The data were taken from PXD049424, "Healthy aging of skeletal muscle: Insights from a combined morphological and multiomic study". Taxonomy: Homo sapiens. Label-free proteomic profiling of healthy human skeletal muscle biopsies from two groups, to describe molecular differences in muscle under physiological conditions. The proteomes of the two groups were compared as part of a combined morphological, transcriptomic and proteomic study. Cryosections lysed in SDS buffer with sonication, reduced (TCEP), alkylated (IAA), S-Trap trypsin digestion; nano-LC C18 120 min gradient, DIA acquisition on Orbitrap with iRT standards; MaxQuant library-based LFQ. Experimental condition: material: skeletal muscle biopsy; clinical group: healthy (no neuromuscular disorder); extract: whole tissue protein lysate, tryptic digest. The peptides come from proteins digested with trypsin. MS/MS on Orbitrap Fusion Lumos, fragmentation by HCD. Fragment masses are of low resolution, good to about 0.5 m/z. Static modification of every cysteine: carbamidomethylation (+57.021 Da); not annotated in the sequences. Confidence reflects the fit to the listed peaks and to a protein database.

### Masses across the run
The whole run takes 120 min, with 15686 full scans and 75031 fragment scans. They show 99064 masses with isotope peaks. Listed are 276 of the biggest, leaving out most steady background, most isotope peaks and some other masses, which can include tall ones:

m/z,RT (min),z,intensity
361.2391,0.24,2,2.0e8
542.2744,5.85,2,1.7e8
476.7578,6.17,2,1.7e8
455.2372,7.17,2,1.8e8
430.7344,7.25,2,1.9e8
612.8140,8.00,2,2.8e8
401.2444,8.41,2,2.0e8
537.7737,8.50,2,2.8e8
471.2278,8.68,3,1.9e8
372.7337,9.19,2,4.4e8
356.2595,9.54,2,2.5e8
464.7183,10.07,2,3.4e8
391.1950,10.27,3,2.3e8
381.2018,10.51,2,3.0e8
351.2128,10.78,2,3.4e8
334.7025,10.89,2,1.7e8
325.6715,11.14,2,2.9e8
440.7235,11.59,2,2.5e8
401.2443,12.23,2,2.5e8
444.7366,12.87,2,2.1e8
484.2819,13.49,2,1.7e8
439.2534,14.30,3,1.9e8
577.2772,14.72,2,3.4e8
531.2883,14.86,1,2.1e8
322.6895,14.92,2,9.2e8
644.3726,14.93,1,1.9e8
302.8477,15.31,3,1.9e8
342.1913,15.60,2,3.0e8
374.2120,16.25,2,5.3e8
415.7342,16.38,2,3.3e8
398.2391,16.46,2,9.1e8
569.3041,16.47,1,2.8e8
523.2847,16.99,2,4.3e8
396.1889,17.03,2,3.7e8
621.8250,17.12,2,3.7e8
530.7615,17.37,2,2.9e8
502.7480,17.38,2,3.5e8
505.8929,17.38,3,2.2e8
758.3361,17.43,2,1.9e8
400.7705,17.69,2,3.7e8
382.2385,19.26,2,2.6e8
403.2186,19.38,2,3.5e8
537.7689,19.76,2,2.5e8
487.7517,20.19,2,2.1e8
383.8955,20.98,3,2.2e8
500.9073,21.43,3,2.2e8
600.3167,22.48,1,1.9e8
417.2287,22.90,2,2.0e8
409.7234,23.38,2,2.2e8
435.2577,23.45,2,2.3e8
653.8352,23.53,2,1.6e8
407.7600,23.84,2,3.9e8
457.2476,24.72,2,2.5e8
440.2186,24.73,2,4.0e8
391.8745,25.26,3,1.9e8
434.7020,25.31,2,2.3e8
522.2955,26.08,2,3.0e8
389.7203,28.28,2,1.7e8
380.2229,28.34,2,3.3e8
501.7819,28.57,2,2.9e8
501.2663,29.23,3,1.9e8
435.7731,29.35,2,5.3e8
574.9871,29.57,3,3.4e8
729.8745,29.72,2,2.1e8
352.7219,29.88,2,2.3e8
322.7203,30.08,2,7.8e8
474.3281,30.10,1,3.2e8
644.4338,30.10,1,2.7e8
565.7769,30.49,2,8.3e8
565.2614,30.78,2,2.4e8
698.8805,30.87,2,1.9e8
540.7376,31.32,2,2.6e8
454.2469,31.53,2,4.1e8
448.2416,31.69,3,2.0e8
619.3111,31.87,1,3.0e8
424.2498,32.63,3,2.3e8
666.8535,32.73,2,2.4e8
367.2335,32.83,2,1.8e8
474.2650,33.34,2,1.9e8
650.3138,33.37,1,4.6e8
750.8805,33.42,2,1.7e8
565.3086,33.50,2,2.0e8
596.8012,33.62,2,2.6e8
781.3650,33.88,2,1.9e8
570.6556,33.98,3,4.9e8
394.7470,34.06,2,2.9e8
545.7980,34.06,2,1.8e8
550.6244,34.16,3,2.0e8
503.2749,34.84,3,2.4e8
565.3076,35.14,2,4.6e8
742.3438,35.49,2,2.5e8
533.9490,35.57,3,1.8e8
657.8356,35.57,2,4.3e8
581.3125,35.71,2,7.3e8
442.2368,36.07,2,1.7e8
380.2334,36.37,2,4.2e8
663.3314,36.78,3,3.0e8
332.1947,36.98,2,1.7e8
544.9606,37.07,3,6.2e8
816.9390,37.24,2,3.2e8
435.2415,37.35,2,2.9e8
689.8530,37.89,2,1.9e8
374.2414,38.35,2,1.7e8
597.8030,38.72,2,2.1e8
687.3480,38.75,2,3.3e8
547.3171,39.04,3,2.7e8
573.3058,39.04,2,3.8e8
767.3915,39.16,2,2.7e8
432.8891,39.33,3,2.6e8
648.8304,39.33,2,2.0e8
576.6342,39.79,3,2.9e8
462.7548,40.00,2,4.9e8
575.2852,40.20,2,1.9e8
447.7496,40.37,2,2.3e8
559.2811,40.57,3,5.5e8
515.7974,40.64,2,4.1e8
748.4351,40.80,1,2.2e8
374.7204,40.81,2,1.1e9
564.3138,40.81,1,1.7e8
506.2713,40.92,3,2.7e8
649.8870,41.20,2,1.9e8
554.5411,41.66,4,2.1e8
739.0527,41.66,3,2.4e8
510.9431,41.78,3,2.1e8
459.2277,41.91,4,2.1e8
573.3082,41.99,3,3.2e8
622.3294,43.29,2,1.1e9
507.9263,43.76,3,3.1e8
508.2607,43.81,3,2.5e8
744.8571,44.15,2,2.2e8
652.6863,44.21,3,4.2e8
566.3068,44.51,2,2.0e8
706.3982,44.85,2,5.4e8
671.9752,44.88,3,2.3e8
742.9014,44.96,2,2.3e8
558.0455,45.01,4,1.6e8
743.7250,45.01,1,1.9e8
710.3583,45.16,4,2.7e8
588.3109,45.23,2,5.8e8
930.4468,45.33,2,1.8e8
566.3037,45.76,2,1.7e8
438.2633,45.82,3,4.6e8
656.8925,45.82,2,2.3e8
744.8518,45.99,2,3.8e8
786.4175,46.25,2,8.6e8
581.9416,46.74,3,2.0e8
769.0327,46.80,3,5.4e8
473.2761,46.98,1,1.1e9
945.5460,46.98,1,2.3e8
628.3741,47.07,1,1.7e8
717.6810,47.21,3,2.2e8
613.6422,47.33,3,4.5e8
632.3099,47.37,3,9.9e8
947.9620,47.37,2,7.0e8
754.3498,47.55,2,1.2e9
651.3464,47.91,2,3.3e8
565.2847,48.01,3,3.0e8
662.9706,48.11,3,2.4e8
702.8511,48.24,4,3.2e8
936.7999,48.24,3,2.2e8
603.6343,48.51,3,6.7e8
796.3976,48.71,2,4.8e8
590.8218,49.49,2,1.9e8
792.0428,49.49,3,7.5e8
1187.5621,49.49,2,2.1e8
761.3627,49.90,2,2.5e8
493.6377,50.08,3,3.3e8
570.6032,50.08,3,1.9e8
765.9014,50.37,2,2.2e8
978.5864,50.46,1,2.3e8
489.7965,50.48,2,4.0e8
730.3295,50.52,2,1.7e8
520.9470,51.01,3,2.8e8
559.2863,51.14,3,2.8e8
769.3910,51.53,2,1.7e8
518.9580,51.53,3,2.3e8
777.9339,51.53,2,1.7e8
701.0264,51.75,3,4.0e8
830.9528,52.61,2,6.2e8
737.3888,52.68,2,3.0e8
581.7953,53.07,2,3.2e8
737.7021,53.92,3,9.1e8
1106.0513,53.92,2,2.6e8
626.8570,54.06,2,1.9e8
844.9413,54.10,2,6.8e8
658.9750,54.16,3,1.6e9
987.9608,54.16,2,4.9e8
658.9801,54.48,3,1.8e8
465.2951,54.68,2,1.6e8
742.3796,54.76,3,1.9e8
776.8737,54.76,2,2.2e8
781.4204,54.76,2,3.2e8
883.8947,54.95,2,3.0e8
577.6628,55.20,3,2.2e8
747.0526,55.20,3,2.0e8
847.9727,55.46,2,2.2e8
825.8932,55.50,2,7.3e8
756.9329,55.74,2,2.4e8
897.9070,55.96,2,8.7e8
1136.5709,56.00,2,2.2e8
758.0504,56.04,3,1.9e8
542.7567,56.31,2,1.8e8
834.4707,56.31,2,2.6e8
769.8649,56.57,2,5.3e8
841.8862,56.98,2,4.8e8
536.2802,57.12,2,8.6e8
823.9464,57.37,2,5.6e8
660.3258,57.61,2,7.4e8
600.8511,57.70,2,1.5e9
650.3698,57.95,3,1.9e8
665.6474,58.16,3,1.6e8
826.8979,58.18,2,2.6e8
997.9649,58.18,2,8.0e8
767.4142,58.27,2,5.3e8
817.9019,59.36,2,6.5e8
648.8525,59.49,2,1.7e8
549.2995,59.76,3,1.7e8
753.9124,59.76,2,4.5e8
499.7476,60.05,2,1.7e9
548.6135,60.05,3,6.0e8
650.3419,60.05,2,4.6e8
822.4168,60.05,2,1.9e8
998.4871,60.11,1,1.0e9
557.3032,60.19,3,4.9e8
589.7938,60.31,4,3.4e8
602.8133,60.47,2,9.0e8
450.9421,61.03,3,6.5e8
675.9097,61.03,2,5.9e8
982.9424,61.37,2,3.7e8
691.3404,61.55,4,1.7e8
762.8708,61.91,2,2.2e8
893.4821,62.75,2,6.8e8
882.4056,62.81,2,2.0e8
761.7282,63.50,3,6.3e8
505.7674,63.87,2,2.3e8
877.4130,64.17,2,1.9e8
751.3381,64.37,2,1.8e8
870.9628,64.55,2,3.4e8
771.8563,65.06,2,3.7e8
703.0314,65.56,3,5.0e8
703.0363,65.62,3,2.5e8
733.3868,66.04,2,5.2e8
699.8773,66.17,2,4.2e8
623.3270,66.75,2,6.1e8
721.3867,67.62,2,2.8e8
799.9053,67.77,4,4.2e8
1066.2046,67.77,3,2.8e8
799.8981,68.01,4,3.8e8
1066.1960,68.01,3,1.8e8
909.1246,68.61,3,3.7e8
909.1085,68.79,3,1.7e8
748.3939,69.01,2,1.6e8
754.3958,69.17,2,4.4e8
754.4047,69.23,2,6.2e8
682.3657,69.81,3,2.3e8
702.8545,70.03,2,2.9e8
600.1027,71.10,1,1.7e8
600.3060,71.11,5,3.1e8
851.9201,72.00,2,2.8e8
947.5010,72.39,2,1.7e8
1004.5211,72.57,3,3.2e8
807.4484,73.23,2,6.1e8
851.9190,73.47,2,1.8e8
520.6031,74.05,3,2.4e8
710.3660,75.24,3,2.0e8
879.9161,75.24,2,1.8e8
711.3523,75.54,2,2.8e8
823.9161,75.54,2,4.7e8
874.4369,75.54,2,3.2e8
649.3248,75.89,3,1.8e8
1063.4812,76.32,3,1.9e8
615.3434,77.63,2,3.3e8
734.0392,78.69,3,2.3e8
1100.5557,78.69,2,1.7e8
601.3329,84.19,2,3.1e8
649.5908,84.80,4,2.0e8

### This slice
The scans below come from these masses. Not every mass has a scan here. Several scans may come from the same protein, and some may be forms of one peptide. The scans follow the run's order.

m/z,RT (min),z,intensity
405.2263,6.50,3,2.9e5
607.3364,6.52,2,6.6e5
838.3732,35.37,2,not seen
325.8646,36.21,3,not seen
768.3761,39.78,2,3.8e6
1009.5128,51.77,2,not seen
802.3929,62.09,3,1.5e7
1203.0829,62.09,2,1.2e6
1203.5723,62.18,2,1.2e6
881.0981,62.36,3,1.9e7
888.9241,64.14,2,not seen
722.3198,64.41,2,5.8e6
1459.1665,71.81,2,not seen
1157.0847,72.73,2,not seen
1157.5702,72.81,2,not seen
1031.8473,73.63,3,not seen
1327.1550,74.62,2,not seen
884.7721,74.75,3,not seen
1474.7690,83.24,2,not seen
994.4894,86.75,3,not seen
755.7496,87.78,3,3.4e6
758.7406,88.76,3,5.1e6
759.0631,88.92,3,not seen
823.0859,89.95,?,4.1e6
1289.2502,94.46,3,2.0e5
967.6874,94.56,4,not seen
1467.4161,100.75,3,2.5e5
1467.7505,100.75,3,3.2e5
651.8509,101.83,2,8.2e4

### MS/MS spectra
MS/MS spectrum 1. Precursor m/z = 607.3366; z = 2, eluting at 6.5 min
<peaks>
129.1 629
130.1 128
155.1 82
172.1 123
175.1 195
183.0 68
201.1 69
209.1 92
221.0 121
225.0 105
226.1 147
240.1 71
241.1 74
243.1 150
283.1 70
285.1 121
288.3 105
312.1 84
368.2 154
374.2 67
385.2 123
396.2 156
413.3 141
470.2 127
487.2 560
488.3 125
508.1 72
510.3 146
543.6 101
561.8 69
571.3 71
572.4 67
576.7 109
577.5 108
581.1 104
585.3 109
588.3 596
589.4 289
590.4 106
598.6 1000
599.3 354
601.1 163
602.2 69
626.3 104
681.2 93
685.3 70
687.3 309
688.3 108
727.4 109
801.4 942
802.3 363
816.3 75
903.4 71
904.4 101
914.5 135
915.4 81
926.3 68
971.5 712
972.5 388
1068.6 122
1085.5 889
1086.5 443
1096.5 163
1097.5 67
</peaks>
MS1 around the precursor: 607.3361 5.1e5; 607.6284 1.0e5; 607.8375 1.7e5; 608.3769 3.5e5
ID: KNGINVTPSQR - 0.99
Peak labels:
mz,ion
175.1,y1
225.0,b2-H2O
226.1,b2-NH3
243.1,b2
283.1,b3-NH3
285.1,y2-H2O
385.2,a4
396.2,b4-NH3
413.3,b4
470.2,y4-NH3
487.2,y4
488.3,y4 13C
510.3,b5-NH3
571.3,y5-NH3
588.3,y5
589.4,y5 13C
598.6,precursor-H2O++
626.3,b6
687.3,y6
688.3,y6 13C
727.4,b7
801.4,y7
802.3,y7 13C
914.5,y8
915.4,y8 13C
971.5,y9
972.5,y9 13C
1085.5,y10
1086.5,y10 13C

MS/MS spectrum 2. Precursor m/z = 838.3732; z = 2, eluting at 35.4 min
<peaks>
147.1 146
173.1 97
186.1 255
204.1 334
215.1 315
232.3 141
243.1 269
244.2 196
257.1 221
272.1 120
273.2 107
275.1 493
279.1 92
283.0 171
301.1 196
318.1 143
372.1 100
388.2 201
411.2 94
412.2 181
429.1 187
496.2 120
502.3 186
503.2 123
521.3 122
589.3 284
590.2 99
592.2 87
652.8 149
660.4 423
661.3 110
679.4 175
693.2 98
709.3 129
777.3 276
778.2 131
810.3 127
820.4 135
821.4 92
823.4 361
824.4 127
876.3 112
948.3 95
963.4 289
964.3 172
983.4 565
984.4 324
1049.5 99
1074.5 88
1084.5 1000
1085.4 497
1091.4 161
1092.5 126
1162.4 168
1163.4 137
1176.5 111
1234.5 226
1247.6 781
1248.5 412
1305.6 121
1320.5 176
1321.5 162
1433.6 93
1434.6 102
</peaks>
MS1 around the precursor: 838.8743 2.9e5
ID: GDAGQYTCYASNIAGK - 0.99
Peak labels:
mz,ion
147.1,y1
173.1,b2
186.1,y2-H2O
204.1,y2
257.1,y3-H2O
275.1,y3
283.0,b4-H2O
301.1,b4
388.2,y4
411.2,b5-H2O
412.2,b5-NH3
429.1,b5
502.3,y5
589.3,y6
590.2,y6 13C
592.2,b6
660.4,y7
661.3,y7 13C
693.2,b7
823.4,y8
824.4,y8 13C
983.4,y9
984.4,y9 13C
1084.5,y10
1085.4,y10 13C
1247.6,y11
1248.5,y11 13C

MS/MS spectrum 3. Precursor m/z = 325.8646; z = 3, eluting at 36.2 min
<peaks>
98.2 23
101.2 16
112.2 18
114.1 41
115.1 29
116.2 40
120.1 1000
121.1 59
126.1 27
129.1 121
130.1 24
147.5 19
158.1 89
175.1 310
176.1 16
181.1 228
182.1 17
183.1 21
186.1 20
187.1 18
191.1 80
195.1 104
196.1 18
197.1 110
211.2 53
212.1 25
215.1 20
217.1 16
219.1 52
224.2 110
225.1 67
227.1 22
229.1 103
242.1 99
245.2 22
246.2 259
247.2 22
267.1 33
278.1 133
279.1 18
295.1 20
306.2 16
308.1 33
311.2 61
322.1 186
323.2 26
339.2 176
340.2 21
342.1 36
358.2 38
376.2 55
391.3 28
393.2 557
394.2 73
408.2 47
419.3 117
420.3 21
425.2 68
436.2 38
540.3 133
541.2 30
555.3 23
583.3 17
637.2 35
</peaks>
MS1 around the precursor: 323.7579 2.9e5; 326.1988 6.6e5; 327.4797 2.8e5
ID: KLPPFFAR - 0.99
Peak labels:
mz,ion
120.1,immonium F
158.1,y1-NH3
175.1,y1
197.1,y3++
224.2,b2-H2O
229.1,y2-NH3
242.1,b2
246.2,y2
311.2,a3
322.1,b3-NH3
339.2,b3
376.2,y3-NH3
393.2,y3
394.2,y3 13C
419.3,b4-NH3
420.3,b4-NH3 13C
436.2,b4
540.3,y4
541.2,y4 13C
637.2,y5

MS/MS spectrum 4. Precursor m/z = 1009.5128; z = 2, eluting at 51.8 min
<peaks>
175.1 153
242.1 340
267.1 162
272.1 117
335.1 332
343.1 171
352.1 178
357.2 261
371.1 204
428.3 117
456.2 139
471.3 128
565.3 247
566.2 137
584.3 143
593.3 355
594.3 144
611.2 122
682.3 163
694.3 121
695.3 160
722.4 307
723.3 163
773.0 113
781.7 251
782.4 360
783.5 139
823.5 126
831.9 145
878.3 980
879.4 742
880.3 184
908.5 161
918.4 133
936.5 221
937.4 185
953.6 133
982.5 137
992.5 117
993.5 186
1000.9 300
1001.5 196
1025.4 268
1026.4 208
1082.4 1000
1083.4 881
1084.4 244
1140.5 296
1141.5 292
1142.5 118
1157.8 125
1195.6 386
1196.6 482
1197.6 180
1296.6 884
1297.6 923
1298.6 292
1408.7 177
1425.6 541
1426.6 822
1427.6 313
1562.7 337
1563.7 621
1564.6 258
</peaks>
ID: LKDVHETLGFPVAFECR - 0.99
Peak labels:
mz,ion
175.1,y1
242.1,b2
335.1,y2
357.2,b3
428.3,a4
456.2,b4
565.3,a5
593.3,b5
594.3,b5 13C
611.2,y4
682.3,y5
694.3,a6
722.4,b6
723.3,b6 13C
823.5,b7
831.9,y14++
878.3,y7
908.5,a8
918.4,b8-H2O
936.5,b8
993.5,b9
1025.4,y8
1026.4,y8 13C
1082.4,y9
1140.5,b10
1195.6,y10
1296.6,y11
1408.7,y12-NH3
1425.6,y12
1562.7,y13

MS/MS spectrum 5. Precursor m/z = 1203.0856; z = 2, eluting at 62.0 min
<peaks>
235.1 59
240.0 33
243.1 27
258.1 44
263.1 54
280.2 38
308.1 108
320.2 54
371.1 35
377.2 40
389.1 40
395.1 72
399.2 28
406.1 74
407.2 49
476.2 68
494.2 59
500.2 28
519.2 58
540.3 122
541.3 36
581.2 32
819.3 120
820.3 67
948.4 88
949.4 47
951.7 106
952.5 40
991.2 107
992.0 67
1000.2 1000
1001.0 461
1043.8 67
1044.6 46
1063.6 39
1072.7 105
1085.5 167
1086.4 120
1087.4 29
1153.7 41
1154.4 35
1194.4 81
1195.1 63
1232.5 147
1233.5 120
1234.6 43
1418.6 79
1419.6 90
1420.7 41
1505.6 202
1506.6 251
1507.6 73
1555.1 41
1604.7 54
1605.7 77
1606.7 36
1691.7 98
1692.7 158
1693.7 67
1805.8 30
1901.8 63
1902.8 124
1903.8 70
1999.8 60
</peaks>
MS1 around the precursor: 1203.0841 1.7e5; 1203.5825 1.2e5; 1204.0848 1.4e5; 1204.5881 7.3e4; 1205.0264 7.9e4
ID: VYGSPPISVSWFHEGNEISSGR - 0.99
Peak labels:
mz,ion
235.1,a2
263.1,b2
320.2,b3
406.1,y4
476.2,a5
519.2,y5
819.3,y8
820.3,y8 13C
948.4,y9
949.4,y9 13C
951.7,y17++
1000.2,y18++
1085.5,y10
1086.4,y10 13C
1232.5,y11
1233.5,y11 13C
1418.6,y12
1505.6,y13
1604.7,y14
1691.7,y15
1901.8,y17
1999.8,b18

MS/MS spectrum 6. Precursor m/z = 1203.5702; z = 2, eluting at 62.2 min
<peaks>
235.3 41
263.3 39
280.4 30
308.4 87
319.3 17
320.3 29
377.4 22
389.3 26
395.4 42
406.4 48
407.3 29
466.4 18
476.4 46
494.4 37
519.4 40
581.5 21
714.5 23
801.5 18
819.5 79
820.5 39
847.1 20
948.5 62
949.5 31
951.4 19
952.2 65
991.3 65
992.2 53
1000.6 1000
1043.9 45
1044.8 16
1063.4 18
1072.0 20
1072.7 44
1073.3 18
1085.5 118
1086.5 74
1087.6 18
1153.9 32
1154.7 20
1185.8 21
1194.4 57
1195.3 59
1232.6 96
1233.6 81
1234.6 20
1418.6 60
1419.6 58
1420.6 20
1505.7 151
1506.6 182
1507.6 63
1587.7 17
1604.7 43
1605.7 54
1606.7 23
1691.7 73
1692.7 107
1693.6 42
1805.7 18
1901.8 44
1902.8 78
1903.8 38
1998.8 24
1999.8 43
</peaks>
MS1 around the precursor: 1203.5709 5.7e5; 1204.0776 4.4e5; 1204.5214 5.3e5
ID: VYGSPPISVSWFHEGN(+0.98)EISSGR - 0.35
Peak labels:
mz,ion
320.3,b3
519.4,y5
714.5,b7
1000.6,y18++
1043.9,y19++
1072.7,y20++
1153.9,y21++
1194.4,precursor-H2O++
1506.6,y13
1507.6,y13 13C
1587.7,y14-H2O
1605.7,y14
1606.7,y14 13C
1692.7,y15
1693.6,y15 13C
1902.8,y17
1903.8,y17 13C
1999.8,y18

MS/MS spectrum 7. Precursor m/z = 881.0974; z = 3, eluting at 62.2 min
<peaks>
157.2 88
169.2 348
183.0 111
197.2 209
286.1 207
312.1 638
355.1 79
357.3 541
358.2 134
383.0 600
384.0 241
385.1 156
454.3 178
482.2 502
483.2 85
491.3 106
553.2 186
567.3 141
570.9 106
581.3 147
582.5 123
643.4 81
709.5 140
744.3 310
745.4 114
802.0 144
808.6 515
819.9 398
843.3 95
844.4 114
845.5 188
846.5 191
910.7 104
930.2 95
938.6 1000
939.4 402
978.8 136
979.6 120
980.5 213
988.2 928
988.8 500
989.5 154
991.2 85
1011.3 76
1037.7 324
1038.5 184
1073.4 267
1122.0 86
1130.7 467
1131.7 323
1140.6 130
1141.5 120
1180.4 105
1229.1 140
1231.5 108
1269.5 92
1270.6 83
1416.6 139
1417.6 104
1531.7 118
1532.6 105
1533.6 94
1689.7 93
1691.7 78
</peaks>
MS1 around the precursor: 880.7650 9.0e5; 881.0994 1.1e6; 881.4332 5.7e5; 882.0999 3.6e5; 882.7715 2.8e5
ID: LAPVDAVVGESADFECHVTGTQPIK with an M+1 precursor - 0.40
Peak labels:
mz,ion
157.2,a2
357.3,y3
358.2,y3 13C
567.3,b6
570.9,y10++
643.4,y6
744.3,y7
745.4,y7 13C
802.0,y14++
843.3,y8 or y24+++
845.5,y15++
938.6,y17++
980.5,y9
988.2,y18++
1037.7,y19++
1073.4,y20++
1130.7,y21++
1140.6,y10
1180.4,y22++
1269.5,y11
1270.6,y11 13C
1416.6,y12
1417.6,y12 13C
1531.7,y13
1532.6,y13 13C
1689.7,y15

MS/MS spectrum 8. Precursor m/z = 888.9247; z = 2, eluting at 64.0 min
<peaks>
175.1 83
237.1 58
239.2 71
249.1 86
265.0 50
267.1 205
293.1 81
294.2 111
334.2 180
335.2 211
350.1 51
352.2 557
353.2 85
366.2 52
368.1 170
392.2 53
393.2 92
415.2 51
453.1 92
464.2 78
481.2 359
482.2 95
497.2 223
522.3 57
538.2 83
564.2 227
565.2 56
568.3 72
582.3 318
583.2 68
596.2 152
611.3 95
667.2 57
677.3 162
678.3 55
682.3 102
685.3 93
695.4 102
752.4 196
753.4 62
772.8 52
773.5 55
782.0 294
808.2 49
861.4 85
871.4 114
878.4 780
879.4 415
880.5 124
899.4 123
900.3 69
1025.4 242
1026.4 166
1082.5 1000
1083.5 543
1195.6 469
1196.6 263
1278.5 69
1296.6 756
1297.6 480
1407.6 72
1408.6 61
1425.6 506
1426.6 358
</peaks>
Relative to scan 4, this peptide measures about 241.18 Da lighter. Shared peaks include that scan's y4, y5, y7, y8, y9, y10, y11 and y12. Shifted by that mass: scan 4's b5 to 352.2 (b3 here), b6 to 481.2 (b4 here), b7 to 582.3 (b5 here), b8 to 695.4 (b6 here), b9 to 752.4 (b7 here).
ID: DVHETLGFPVAFECR - 0.99
Peak labels:
mz,ion
175.1,y1
334.2,b3-H2O
335.2,y2
352.2,b3
353.2,b3 13C
453.1,a4
464.2,y3
481.2,b4
482.2,b4 13C
564.2,b5-H2O
582.3,b5
583.2,b5 13C
611.3,y4
667.2,a6
677.3,b6-H2O
682.3,y5
695.4,b6
752.4,b7
753.4,b7 13C
772.8,y13-H2O++
782.0,y13++
861.4,y7-NH3
871.4,a8
878.4,y7
879.4,y7 13C
899.4,b8
900.3,b8 13C
1025.4,y8
1026.4,y8 13C
1082.5,y9
1083.5,y9 13C
1195.6,y10
1196.6,y10 13C
1278.5,y11-H2O
1296.6,y11
1297.6,y11 13C
1407.6,y12-H2O
1425.6,y12
1426.6,y12 13C

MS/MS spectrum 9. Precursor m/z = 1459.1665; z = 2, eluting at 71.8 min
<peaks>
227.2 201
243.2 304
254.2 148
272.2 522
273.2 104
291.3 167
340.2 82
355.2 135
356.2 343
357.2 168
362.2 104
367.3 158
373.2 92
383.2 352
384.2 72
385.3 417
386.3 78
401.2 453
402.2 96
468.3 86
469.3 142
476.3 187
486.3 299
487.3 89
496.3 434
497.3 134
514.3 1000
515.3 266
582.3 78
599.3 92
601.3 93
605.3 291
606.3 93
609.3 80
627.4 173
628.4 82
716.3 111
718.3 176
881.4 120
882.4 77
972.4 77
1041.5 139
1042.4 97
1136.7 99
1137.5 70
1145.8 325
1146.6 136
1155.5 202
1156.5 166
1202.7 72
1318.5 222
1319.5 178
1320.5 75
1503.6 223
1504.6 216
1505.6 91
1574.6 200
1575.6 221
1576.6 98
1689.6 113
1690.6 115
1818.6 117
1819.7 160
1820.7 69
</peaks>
ID: SAILEIPSSTVEDAGQ(+0.98)YNCYIENASGK - 0.50 / SAILEIPSSTVEDAGQYN(+0.98)CYIENASGK - 0.35 / SAILEIPSSTVEDAGQYNCYIENASGK with an M+1 precursor - 0.05
Peak labels (top candidate):
mz,ion
254.2,b3-H2O
272.2,b3
291.3,y3
362.2,y4
367.3,b4-H2O
385.3,b4
386.3,b4 13C
476.3,y5
486.3,a5
496.3,b5-H2O
497.3,b5-H2O 13C
514.3,b5
515.3,b5 13C
599.3,a6
605.3,y6
606.3,y6 13C
609.3,b6-H2O
627.4,b6
628.4,b6 13C
718.3,y7
881.4,y8
882.4,y8 13C
1041.5,y9
1042.4,y9 13C
1145.8,y21++
1155.5,y10
1156.5,y10 13C
1202.7,y22++
1318.5,y11
1319.5,y11 13C
1575.6,y14
1576.6,y14 13C
1819.7,y16
1820.7,y16 13C

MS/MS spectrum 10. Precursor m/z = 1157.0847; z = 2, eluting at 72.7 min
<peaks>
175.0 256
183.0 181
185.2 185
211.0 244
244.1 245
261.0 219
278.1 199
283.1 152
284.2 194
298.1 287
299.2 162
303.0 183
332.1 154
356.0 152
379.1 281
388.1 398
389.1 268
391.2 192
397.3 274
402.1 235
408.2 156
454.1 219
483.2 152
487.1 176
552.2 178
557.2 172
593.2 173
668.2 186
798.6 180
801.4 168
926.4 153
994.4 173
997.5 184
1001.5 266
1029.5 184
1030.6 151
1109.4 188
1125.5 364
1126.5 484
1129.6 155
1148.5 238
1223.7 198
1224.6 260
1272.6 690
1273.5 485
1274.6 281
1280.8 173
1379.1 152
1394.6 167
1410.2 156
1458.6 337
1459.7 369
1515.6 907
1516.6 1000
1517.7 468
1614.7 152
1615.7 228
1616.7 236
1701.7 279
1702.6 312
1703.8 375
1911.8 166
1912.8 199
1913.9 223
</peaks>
ID: VSGSAPISVGWFQD(-18.01)GNEIVSGPK - 0.65 / VSGSAPISVGWFQDGNE(-18.01)IVSGPK - 0.25
Peak labels (top candidate):
mz,ion
244.1,b3 or y2
283.1,y3-H2O
303.0,a4
388.1,y4
402.1,b5
487.1,y5
997.5,y10
1125.5,y11
1272.6,y12
1273.5,y12 13C
1458.6,y13
1459.7,y13 13C
1515.6,y14
1516.6,y14 13C
1614.7,y15
1701.7,y16
1702.6,y16 13C
1911.8,y18
1912.8,y18 13C

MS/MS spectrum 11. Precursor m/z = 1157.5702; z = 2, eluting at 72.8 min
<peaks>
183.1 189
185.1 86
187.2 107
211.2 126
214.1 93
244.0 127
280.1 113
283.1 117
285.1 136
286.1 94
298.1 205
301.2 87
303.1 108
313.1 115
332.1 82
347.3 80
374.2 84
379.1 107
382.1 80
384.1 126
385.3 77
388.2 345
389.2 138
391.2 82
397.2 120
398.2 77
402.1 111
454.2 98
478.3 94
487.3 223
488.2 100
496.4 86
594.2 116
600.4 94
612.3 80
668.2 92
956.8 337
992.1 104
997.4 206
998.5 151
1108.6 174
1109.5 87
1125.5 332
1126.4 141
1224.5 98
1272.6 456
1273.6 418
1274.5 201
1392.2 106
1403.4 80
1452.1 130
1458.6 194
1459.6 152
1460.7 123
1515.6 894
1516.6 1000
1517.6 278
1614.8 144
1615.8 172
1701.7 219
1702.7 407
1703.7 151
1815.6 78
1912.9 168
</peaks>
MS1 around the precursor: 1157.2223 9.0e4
ID: VSGSAPISVGWFQDGN(-17.03)EIVSGPK - 0.60 / VSGSAPISVGWFQ(-17.03)DGNEIVSGPK - 0.10
Peak labels (top candidate):
mz,ion
187.2,b2
244.0,b3 or y2
283.1,y3-H2O
301.2,y3
303.1,a4
313.1,b4-H2O
374.2,a5
384.1,b5-H2O
388.2,y4
402.1,b5
487.3,y5
488.2,y5 13C
594.2,b7-H2O
600.4,y6
612.3,b7
956.8,y18++
998.5,y10
1273.6,y12
1274.5,y12 13C
1516.6,y14
1517.6,y14 13C
1615.8,y15
1702.7,y16
1703.7,y16 13C
1912.9,y18

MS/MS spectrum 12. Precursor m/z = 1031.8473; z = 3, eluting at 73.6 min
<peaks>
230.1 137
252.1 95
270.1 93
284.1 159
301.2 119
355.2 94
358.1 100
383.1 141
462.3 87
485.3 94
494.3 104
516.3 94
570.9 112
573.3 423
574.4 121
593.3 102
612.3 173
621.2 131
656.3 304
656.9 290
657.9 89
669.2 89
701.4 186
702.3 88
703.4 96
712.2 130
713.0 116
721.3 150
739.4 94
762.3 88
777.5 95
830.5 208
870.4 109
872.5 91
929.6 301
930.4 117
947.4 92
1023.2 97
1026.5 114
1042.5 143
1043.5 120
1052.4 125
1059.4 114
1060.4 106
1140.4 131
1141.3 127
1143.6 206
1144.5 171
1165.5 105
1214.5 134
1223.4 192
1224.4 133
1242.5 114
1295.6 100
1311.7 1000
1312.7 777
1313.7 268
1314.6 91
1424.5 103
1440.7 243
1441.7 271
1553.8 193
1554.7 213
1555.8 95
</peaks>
ID: NDAGM(+15.99)QECFATLSVLEPATIVEKPESIK - 0.99
Peak labels:
mz,ion
230.1,b2
284.1,b3-NH3
301.2,b3
358.1,b4
573.3,y5
574.4,y5 13C
656.3,y12++
701.4,y6
702.3,y6 13C
721.3,b13++ or y13++
762.3,b7
777.5,y14++
830.5,y7
870.4,y16++
929.6,y8
930.4,y8 13C
1026.5,b19++
1042.5,y9
1043.5,y9 13C
1140.4,b10
1143.6,y10
1144.5,y10 13C
1223.4,b11-H2O
1295.6,y23++
1311.7,y12
1312.7,y12 13C
1424.5,b13-NH3
1440.7,y13
1441.7,y13 13C
1553.8,y14
1554.7,y14 13C

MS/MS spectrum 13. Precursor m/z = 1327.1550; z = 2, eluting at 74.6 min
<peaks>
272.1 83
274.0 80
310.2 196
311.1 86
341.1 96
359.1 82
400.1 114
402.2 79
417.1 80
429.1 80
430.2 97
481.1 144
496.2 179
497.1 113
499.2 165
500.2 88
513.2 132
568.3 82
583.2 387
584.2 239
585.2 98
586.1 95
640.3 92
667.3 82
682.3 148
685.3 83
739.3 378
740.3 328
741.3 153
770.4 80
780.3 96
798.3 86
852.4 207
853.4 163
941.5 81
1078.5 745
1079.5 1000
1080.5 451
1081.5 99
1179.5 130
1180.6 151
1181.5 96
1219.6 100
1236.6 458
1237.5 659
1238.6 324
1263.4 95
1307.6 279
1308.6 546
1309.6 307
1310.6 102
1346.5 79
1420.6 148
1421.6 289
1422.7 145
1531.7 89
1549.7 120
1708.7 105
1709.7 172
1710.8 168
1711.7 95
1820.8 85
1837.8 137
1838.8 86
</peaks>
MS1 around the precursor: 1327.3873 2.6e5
ID: VSVGDSASLQCQ(+0.98)LAGTPEIGVSWYK - 0.50 / VSVGDSASLQCQLAGTPEIGVSWYK with an M+1 precursor - 0.30
Peak labels (top candidate):
mz,ion
310.2,y2
430.2,a5
496.2,y3
583.2,y4
682.3,y5
685.3,b8-H2O
739.3,y6
798.3,b9-H2O
852.4,y7
1078.5,y9
1179.5,y10
1219.6,y11-NH3
1236.6,y11
1307.6,y12
1346.5,b13
1420.6,y13
1531.7,y14-H2O
1549.7,y14
1709.7,y15
1710.8,y15 13C
1820.8,y16-NH3
1837.8,y16
1838.8,y16 13C

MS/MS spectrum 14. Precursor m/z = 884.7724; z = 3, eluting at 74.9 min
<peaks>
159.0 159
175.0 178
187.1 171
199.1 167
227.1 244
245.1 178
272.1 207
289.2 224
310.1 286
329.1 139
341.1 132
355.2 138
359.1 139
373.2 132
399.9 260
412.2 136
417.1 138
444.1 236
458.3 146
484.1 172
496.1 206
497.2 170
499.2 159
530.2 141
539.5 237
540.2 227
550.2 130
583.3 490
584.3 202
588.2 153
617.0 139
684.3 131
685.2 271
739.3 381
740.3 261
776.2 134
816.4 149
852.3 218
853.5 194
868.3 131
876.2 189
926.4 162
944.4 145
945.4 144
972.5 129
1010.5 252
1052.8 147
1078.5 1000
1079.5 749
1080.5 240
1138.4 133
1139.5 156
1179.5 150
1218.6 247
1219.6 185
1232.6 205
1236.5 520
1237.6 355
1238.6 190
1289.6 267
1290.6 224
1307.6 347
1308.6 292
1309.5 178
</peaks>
ID: VSVGDSASLQCQLAGTPEIGVSWYK - 0.99
Peak labels:
mz,ion
159.0,immonium W
187.1,b2
310.1,y2
496.1,y3
583.3,y4
584.3,y4 13C
588.2,a7
617.0,b12++
685.2,b8-H2O
739.3,y6
816.4,b9
852.3,y7
926.4,b10-H2O
944.4,b10
1078.5,y9
1079.5,y9 13C
1179.5,y10
1218.6,y11-H2O
1232.6,b12
1236.5,y11
1237.6,y11 13C
1289.6,y12-H2O
1290.6,y12-H2O 13C
1307.6,y12
1308.6,y12 13C

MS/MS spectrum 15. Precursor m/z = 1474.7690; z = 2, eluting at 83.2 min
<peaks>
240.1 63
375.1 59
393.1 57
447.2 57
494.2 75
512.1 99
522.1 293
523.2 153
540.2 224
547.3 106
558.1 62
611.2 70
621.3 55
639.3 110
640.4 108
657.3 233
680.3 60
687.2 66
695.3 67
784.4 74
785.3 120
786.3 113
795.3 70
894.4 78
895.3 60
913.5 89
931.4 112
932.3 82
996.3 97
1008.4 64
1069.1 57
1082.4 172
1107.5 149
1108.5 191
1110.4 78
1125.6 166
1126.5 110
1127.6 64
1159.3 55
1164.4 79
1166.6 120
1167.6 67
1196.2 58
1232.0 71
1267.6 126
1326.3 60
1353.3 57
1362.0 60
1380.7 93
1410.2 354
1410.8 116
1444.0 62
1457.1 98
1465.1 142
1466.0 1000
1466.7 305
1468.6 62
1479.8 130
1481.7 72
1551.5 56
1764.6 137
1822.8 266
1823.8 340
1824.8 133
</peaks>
ID: EPPSFVQKPDPMDVLTGTNVTFTSIVK with an M+1 precursor - 0.99
Peak labels:
mz,ion
393.1,b4-H2O
540.2,b5-H2O
547.3,y5
558.1,b5
639.3,b6-H2O
657.3,b6
784.4,b14++
785.3,b7
795.3,y7
894.4,y8
913.5,b8
1008.4,y9
1082.4,y20++
1107.5,b10-H2O
1108.5,b10-NH3
1125.6,b10
1126.5,b10 13C
1166.6,y11
1167.6,y11 13C
1267.6,y12
1380.7,y13
1410.2,y26++
1465.1,precursor-H2O++
1468.6,b13
1479.8,y14
1822.8,y17
1823.8,y17 13C

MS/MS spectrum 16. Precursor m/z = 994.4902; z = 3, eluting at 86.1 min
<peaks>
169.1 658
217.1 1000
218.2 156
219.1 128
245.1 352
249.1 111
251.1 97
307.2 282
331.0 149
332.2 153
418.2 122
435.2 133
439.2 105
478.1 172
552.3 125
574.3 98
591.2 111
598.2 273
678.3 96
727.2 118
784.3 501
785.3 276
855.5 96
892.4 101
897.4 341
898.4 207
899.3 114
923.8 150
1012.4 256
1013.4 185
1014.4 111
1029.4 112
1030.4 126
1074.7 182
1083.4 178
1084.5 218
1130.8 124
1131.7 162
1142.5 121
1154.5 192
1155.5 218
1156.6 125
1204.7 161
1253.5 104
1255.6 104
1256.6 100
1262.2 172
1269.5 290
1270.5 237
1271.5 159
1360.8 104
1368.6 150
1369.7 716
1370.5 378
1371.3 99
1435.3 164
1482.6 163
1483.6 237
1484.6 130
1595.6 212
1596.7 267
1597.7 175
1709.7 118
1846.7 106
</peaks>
ID: IMSENFLTSIHILNVDAADIGEYQCK - 0.90
Peak labels:
mz,ion
217.1,a2
245.1,b2
307.2,y2
332.2,b3
418.2,y3-NH3 or b7++
435.2,y3
598.2,y4
727.2,y5
784.3,y6
785.3,y6 13C
897.4,y7
898.4,y7 13C
923.8,y16++
1012.4,y8
1013.4,y8 13C
1083.4,y9
1130.8,y20++
1154.5,y10
1255.6,b11-H2O
1269.5,y11
1270.5,y11 13C
1368.6,y12
1482.6,y13
1595.6,y14

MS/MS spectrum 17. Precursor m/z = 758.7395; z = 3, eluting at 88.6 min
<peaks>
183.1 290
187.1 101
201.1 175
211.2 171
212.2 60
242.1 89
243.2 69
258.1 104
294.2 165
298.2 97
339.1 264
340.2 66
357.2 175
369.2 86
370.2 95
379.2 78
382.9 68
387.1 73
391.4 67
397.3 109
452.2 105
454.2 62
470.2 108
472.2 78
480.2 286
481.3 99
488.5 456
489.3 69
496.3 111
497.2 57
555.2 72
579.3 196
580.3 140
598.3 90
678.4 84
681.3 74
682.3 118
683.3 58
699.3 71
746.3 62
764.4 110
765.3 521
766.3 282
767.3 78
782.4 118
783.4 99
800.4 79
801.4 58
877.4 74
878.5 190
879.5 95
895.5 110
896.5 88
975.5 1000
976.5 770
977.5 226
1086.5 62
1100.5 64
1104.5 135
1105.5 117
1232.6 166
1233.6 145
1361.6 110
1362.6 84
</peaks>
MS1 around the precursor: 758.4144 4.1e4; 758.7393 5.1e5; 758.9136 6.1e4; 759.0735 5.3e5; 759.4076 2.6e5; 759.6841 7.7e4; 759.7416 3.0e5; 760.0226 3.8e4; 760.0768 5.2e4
ID: EVQLQTTIEGAEPISVVWFK - 0.99
Peak labels:
mz,ion
201.1,a2
294.2,y2
339.1,b3-H2O
357.2,b3
452.2,b4-H2O
470.2,b4
480.2,y3
481.3,y3 13C
488.5,y8++
579.3,y4
598.3,b5
678.4,y5
682.3,b6-NH3
683.3,b6-NH3 13C
699.3,b6
746.3,b14-H2O++
765.3,y6
766.3,y6 13C
782.4,b7-H2O
800.4,b7
878.5,y7
879.5,y7 13C
895.5,b8-H2O
975.5,y8
976.5,y8 13C
1086.5,y9-H2O
1104.5,y9
1105.5,y9 13C
1232.6,y11
1233.6,y11 13C
1361.6,y12
1362.6,y12 13C

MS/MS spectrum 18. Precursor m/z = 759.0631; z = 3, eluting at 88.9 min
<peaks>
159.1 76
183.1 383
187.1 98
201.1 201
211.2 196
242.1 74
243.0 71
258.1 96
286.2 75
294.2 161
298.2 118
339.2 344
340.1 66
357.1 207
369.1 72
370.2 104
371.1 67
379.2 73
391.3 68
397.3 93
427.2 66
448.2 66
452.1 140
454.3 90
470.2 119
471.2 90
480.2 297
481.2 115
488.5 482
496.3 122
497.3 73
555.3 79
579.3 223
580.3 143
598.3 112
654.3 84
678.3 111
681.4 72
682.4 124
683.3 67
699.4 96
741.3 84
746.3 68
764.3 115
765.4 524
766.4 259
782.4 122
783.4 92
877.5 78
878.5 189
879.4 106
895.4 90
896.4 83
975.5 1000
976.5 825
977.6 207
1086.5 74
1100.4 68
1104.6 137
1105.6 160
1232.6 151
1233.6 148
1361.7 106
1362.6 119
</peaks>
ID: EVQLQTTIEGAEPISVVWFK with an M+1 precursor - 0.70
Peak labels:
mz,ion
159.1,immonium W
201.1,a2
294.2,y2
339.2,b3-H2O
357.1,b3
452.1,b4-H2O
470.2,b4
480.2,y3
481.2,y3 13C
488.5,y8++
579.3,y4
598.3,b5
678.3,y5
682.4,b6-NH3
683.3,b6-NH3 13C
699.4,b6
746.3,b14-H2O++
765.4,y6
766.4,y6 13C
782.4,b7-H2O
878.5,y7
879.4,y7 13C
895.4,b8-H2O
975.5,y8
1086.5,y9-H2O
1104.6,y9
1232.6,y11
1233.6,y11 13C
1361.7,y12

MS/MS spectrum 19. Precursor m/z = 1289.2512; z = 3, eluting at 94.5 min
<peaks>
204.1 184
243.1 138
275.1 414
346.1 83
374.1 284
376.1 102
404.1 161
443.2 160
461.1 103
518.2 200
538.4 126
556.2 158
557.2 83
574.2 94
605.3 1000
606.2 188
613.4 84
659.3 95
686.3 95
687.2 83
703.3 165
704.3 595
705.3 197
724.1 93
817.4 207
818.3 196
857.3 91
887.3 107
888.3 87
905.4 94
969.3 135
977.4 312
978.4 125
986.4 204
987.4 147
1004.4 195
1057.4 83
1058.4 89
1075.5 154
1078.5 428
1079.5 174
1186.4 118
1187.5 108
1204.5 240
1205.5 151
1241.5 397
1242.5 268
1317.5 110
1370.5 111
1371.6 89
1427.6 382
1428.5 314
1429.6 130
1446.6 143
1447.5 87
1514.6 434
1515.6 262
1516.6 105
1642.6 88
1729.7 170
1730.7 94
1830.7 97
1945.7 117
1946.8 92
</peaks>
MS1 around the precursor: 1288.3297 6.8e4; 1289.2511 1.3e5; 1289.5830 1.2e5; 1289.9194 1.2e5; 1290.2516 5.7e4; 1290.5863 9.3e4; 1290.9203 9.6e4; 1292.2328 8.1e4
ID: CNVSLEDSVAELELFDVDTSQSGEYTCIVSNEAGK - 0.99
Peak labels:
mz,ion
204.1,y2
275.1,y3
346.1,a3
374.1,b3
404.1,y4
443.2,b4-H2O
461.1,b4
518.2,y5
538.4,b10++
556.2,b5-H2O
574.2,b5
605.3,y6
606.2,y6 13C
659.3,b12++
686.3,b6-NH3 or y7-H2O
703.3,b6
704.3,y7
705.3,y7 13C
817.4,y8
887.3,b8-H2O
905.4,b8
977.4,y9
978.4,y9 13C
986.4,b9-H2O
1004.4,b9
1057.4,b10-H2O
1058.4,b10-NH3
1075.5,b10
1078.5,y10
1079.5,y10 13C
1186.4,b11-H2O
1187.5,b11-H2O 13C
1204.5,b11
1205.5,b11 13C
1241.5,y11
1242.5,y11 13C
1317.5,b12
1370.5,y12
1371.6,y12 13C
1427.6,y13
1428.5,y13 13C
1446.6,b13
1447.5,b13 13C
1514.6,y14
1515.6,y14 13C
1642.6,y15
1729.7,y16
1730.7,y16 13C
1830.7,y17
1945.7,y18
1946.8,y18 13C

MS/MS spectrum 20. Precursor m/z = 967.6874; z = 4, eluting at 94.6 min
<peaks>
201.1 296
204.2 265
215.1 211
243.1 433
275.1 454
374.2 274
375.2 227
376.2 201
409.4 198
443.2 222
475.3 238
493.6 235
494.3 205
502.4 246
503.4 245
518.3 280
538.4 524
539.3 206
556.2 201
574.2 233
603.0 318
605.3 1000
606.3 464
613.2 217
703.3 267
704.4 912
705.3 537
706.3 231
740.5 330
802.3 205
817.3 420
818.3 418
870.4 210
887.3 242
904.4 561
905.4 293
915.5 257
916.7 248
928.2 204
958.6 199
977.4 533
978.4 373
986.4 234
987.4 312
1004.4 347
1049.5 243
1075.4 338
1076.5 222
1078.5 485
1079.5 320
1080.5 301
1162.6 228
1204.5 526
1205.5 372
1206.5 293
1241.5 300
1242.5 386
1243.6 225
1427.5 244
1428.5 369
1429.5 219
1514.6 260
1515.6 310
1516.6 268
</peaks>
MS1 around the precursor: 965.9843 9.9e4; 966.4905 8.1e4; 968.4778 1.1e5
ID: CNVSLEDSVAELELFDVDTSQSGEYTCIVSNEAGK with an M+2 precursor - 0.98
Peak labels:
mz,ion
204.2,y2
275.1,y3
374.2,b3
409.4,y8++
443.2,b4-H2O
518.3,y5
556.2,b5-H2O
574.2,b5
605.3,y6
606.3,y6 13C
703.3,b6
704.4,y7
705.3,y7 13C
817.3,y8
887.3,b8-H2O
977.4,y9
978.4,y9 13C
986.4,b9-H2O
987.4,b9-NH3
1004.4,b9
1075.4,b10
1076.5,b10 13C
1078.5,y10
1079.5,y10 13C
1204.5,b11
1205.5,b11 13C
1241.5,y11
1427.5,y13
1514.6,y14

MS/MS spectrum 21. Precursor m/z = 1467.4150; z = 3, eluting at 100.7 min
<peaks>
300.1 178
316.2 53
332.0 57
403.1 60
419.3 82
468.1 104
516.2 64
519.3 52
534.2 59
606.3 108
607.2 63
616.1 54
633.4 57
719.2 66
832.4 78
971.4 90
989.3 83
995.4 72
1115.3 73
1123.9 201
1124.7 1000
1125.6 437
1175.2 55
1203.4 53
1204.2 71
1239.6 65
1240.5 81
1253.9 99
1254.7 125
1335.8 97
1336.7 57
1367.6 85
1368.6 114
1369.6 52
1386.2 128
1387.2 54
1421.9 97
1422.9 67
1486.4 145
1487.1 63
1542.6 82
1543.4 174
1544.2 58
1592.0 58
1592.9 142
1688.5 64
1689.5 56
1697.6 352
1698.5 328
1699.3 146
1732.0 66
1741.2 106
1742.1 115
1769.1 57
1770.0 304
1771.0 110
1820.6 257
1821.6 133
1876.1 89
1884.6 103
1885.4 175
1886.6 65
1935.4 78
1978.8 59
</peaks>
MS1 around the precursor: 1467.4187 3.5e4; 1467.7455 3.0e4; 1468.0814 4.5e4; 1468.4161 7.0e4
ID: no peptide assigned

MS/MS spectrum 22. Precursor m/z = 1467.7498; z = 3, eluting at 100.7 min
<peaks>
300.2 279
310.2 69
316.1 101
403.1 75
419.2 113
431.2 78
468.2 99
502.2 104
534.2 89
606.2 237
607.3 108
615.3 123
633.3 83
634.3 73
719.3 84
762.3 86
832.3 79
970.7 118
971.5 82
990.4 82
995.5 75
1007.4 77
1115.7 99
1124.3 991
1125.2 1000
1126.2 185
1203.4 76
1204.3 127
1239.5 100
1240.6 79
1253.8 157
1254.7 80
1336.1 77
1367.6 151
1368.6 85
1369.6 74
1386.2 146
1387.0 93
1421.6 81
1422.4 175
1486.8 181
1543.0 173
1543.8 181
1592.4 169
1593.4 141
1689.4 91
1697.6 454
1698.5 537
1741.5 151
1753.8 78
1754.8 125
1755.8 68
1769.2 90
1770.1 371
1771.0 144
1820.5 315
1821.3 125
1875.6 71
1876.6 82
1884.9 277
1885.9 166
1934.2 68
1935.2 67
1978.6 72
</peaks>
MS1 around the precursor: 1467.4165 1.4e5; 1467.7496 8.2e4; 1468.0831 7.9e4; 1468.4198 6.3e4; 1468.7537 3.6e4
ID: LADFSVETGSPIVLEATYTGTPPISVSWIKDEYLISQSER with an M+2 precursor - 0.65 / LADFSVETGSPIVLEATYTGTPPISVSWIKDEYLISQ(+0.98)SER with an M+1 precursor - 0.25
Peak labels (top candidate):
mz,ion
300.2,b3
419.2,a4
502.2,y4-NH3
534.2,b5
606.2,y5
607.3,y5 13C
615.3,b6-H2O
633.3,b6
719.3,y6
762.3,b7
832.3,y7
970.7,y16++
995.5,y8
1007.4,b10
1124.3,y9
1125.2,b22++
1203.4,y21++
1239.5,y10
1240.6,y10 13C
1253.8,y22++
1367.6,y11
1368.6,y11 13C
1386.2,y24++
1421.6,y25++
1753.8,y14
1769.2,y32++

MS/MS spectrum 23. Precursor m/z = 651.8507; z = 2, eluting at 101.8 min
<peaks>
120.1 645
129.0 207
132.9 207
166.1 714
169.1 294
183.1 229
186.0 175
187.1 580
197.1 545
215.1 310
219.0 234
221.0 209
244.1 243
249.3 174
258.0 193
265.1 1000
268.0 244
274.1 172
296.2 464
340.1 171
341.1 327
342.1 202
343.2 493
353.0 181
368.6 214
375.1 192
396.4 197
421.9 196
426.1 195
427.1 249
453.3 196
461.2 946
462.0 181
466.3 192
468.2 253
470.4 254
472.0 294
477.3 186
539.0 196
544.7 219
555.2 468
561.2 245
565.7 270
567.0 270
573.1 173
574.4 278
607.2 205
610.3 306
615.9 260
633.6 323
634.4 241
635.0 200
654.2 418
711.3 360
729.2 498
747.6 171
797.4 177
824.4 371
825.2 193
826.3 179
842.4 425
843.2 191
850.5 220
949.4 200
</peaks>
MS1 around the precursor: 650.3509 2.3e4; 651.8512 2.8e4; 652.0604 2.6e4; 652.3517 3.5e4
ID: DVQETVGLPVVF - 0.99
Peak labels:
mz,ion
120.1,immonium F
166.1,y1
187.1,a2
197.1,b2-H2O
215.1,b2
265.1,y2
343.2,b3
461.2,y4
462.0,y4 13C
472.0,b4
555.2,b5-H2O
573.1,b5
574.4,y5
654.2,b6-H2O
711.3,b7-H2O
729.2,b7
824.4,b8-H2O
825.2,b8-H2O 13C
842.4,b8
843.2,b8 13C

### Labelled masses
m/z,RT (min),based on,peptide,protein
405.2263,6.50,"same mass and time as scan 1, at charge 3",KNGINVTPSQR,TTN
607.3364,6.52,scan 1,KNGINVTPSQR,TTN
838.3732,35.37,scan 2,GDAGQYTCYASNIAGK,TTN
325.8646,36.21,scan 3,KLPPFFAR,TTN
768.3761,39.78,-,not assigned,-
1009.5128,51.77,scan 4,LKDVHETLGFPVAFECR,TTN
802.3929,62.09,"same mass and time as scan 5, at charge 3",VYGSPPISVSWFHEGNEISSGR,TTN
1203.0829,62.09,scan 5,VYGSPPISVSWFHEGNEISSGR,TTN
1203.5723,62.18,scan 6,VYGSPPISVSWFHEGN(+0.98)EISSGR (only a guess),"TTN, if the peptide is right"
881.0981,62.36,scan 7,LAPVDAVVGESADFECHVTGTQPIK with an M+1 precursor (only a guess),"TTN, if the peptide is right"
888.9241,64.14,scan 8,DVHETLGFPVAFECR,TTN
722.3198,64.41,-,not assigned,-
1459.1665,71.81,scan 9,SAILEIPSSTVEDAGQ(+0.98)YNCYIENASGK (modification uncertain),TTN
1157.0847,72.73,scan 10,VSGSAPISVGWFQD(-18.01)GNEIVSGPK (site uncertain),TTN
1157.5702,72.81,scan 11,VSGSAPISVGWFQDGN(-17.03)EIVSGPK (uncertain),"TTN, if the peptide is right"
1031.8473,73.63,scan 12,NDAGM(+15.99)QECFATLSVLEPATIVEKPESIK,TTN
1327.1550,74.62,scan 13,VSVGDSASLQCQ(+0.98)LAGTPEIGVSWYK (only a guess),"TTN, if the peptide is right"
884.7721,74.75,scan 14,VSVGDSASLQCQLAGTPEIGVSWYK,TTN
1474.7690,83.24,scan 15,EPPSFVQKPDPMDVLTGTNVTFTSIVK with an M+1 precursor,TTN
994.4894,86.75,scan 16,IMSENFLTSIHILNVDAADIGEYQCK,TTN
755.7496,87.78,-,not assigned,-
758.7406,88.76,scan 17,EVQLQTTIEGAEPISVVWFK,TTN
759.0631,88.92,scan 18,EVQLQTTIEGAEPISVVWFK with an M+1 precursor (uncertain),"TTN, if the peptide is right"
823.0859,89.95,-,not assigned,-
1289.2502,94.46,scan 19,CNVSLEDSVAELELFDVDTSQSGEYTCIVSNEAGK,TTN
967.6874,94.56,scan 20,CNVSLEDSVAELELFDVDTSQSGEYTCIVSNEAGK with an M+2 precursor,TTN
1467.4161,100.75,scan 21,not assigned,-
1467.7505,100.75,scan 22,LADFSVETGSPIVLEATYTGTPPISVSWIKDEYLISQSER with an M+2 precursor (uncertain),TTN
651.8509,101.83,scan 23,DVQETVGLPVVF,TTN

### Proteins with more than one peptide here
- Scans 1, 2, 3, 4, 5, 8, 9, 10, 12, 14, 15, 16, 17, 19, 20, 22 and 23: 16 peptides of Titin (TTN, Q8WZ42). These scans cover residues 7691-7713, 7860-7899, 8040-8047, 8049-8065, 8204-8219, 8374-8399, 8435-8454, 8496-8523, 8632-8653, 8700-8726, 8748-8782, 8830-8840, 8849-8875, 8899-8923 and 8992-9003 of its 34350 residues. Scans 6, 7, 11, 13 and 18 may belong here too.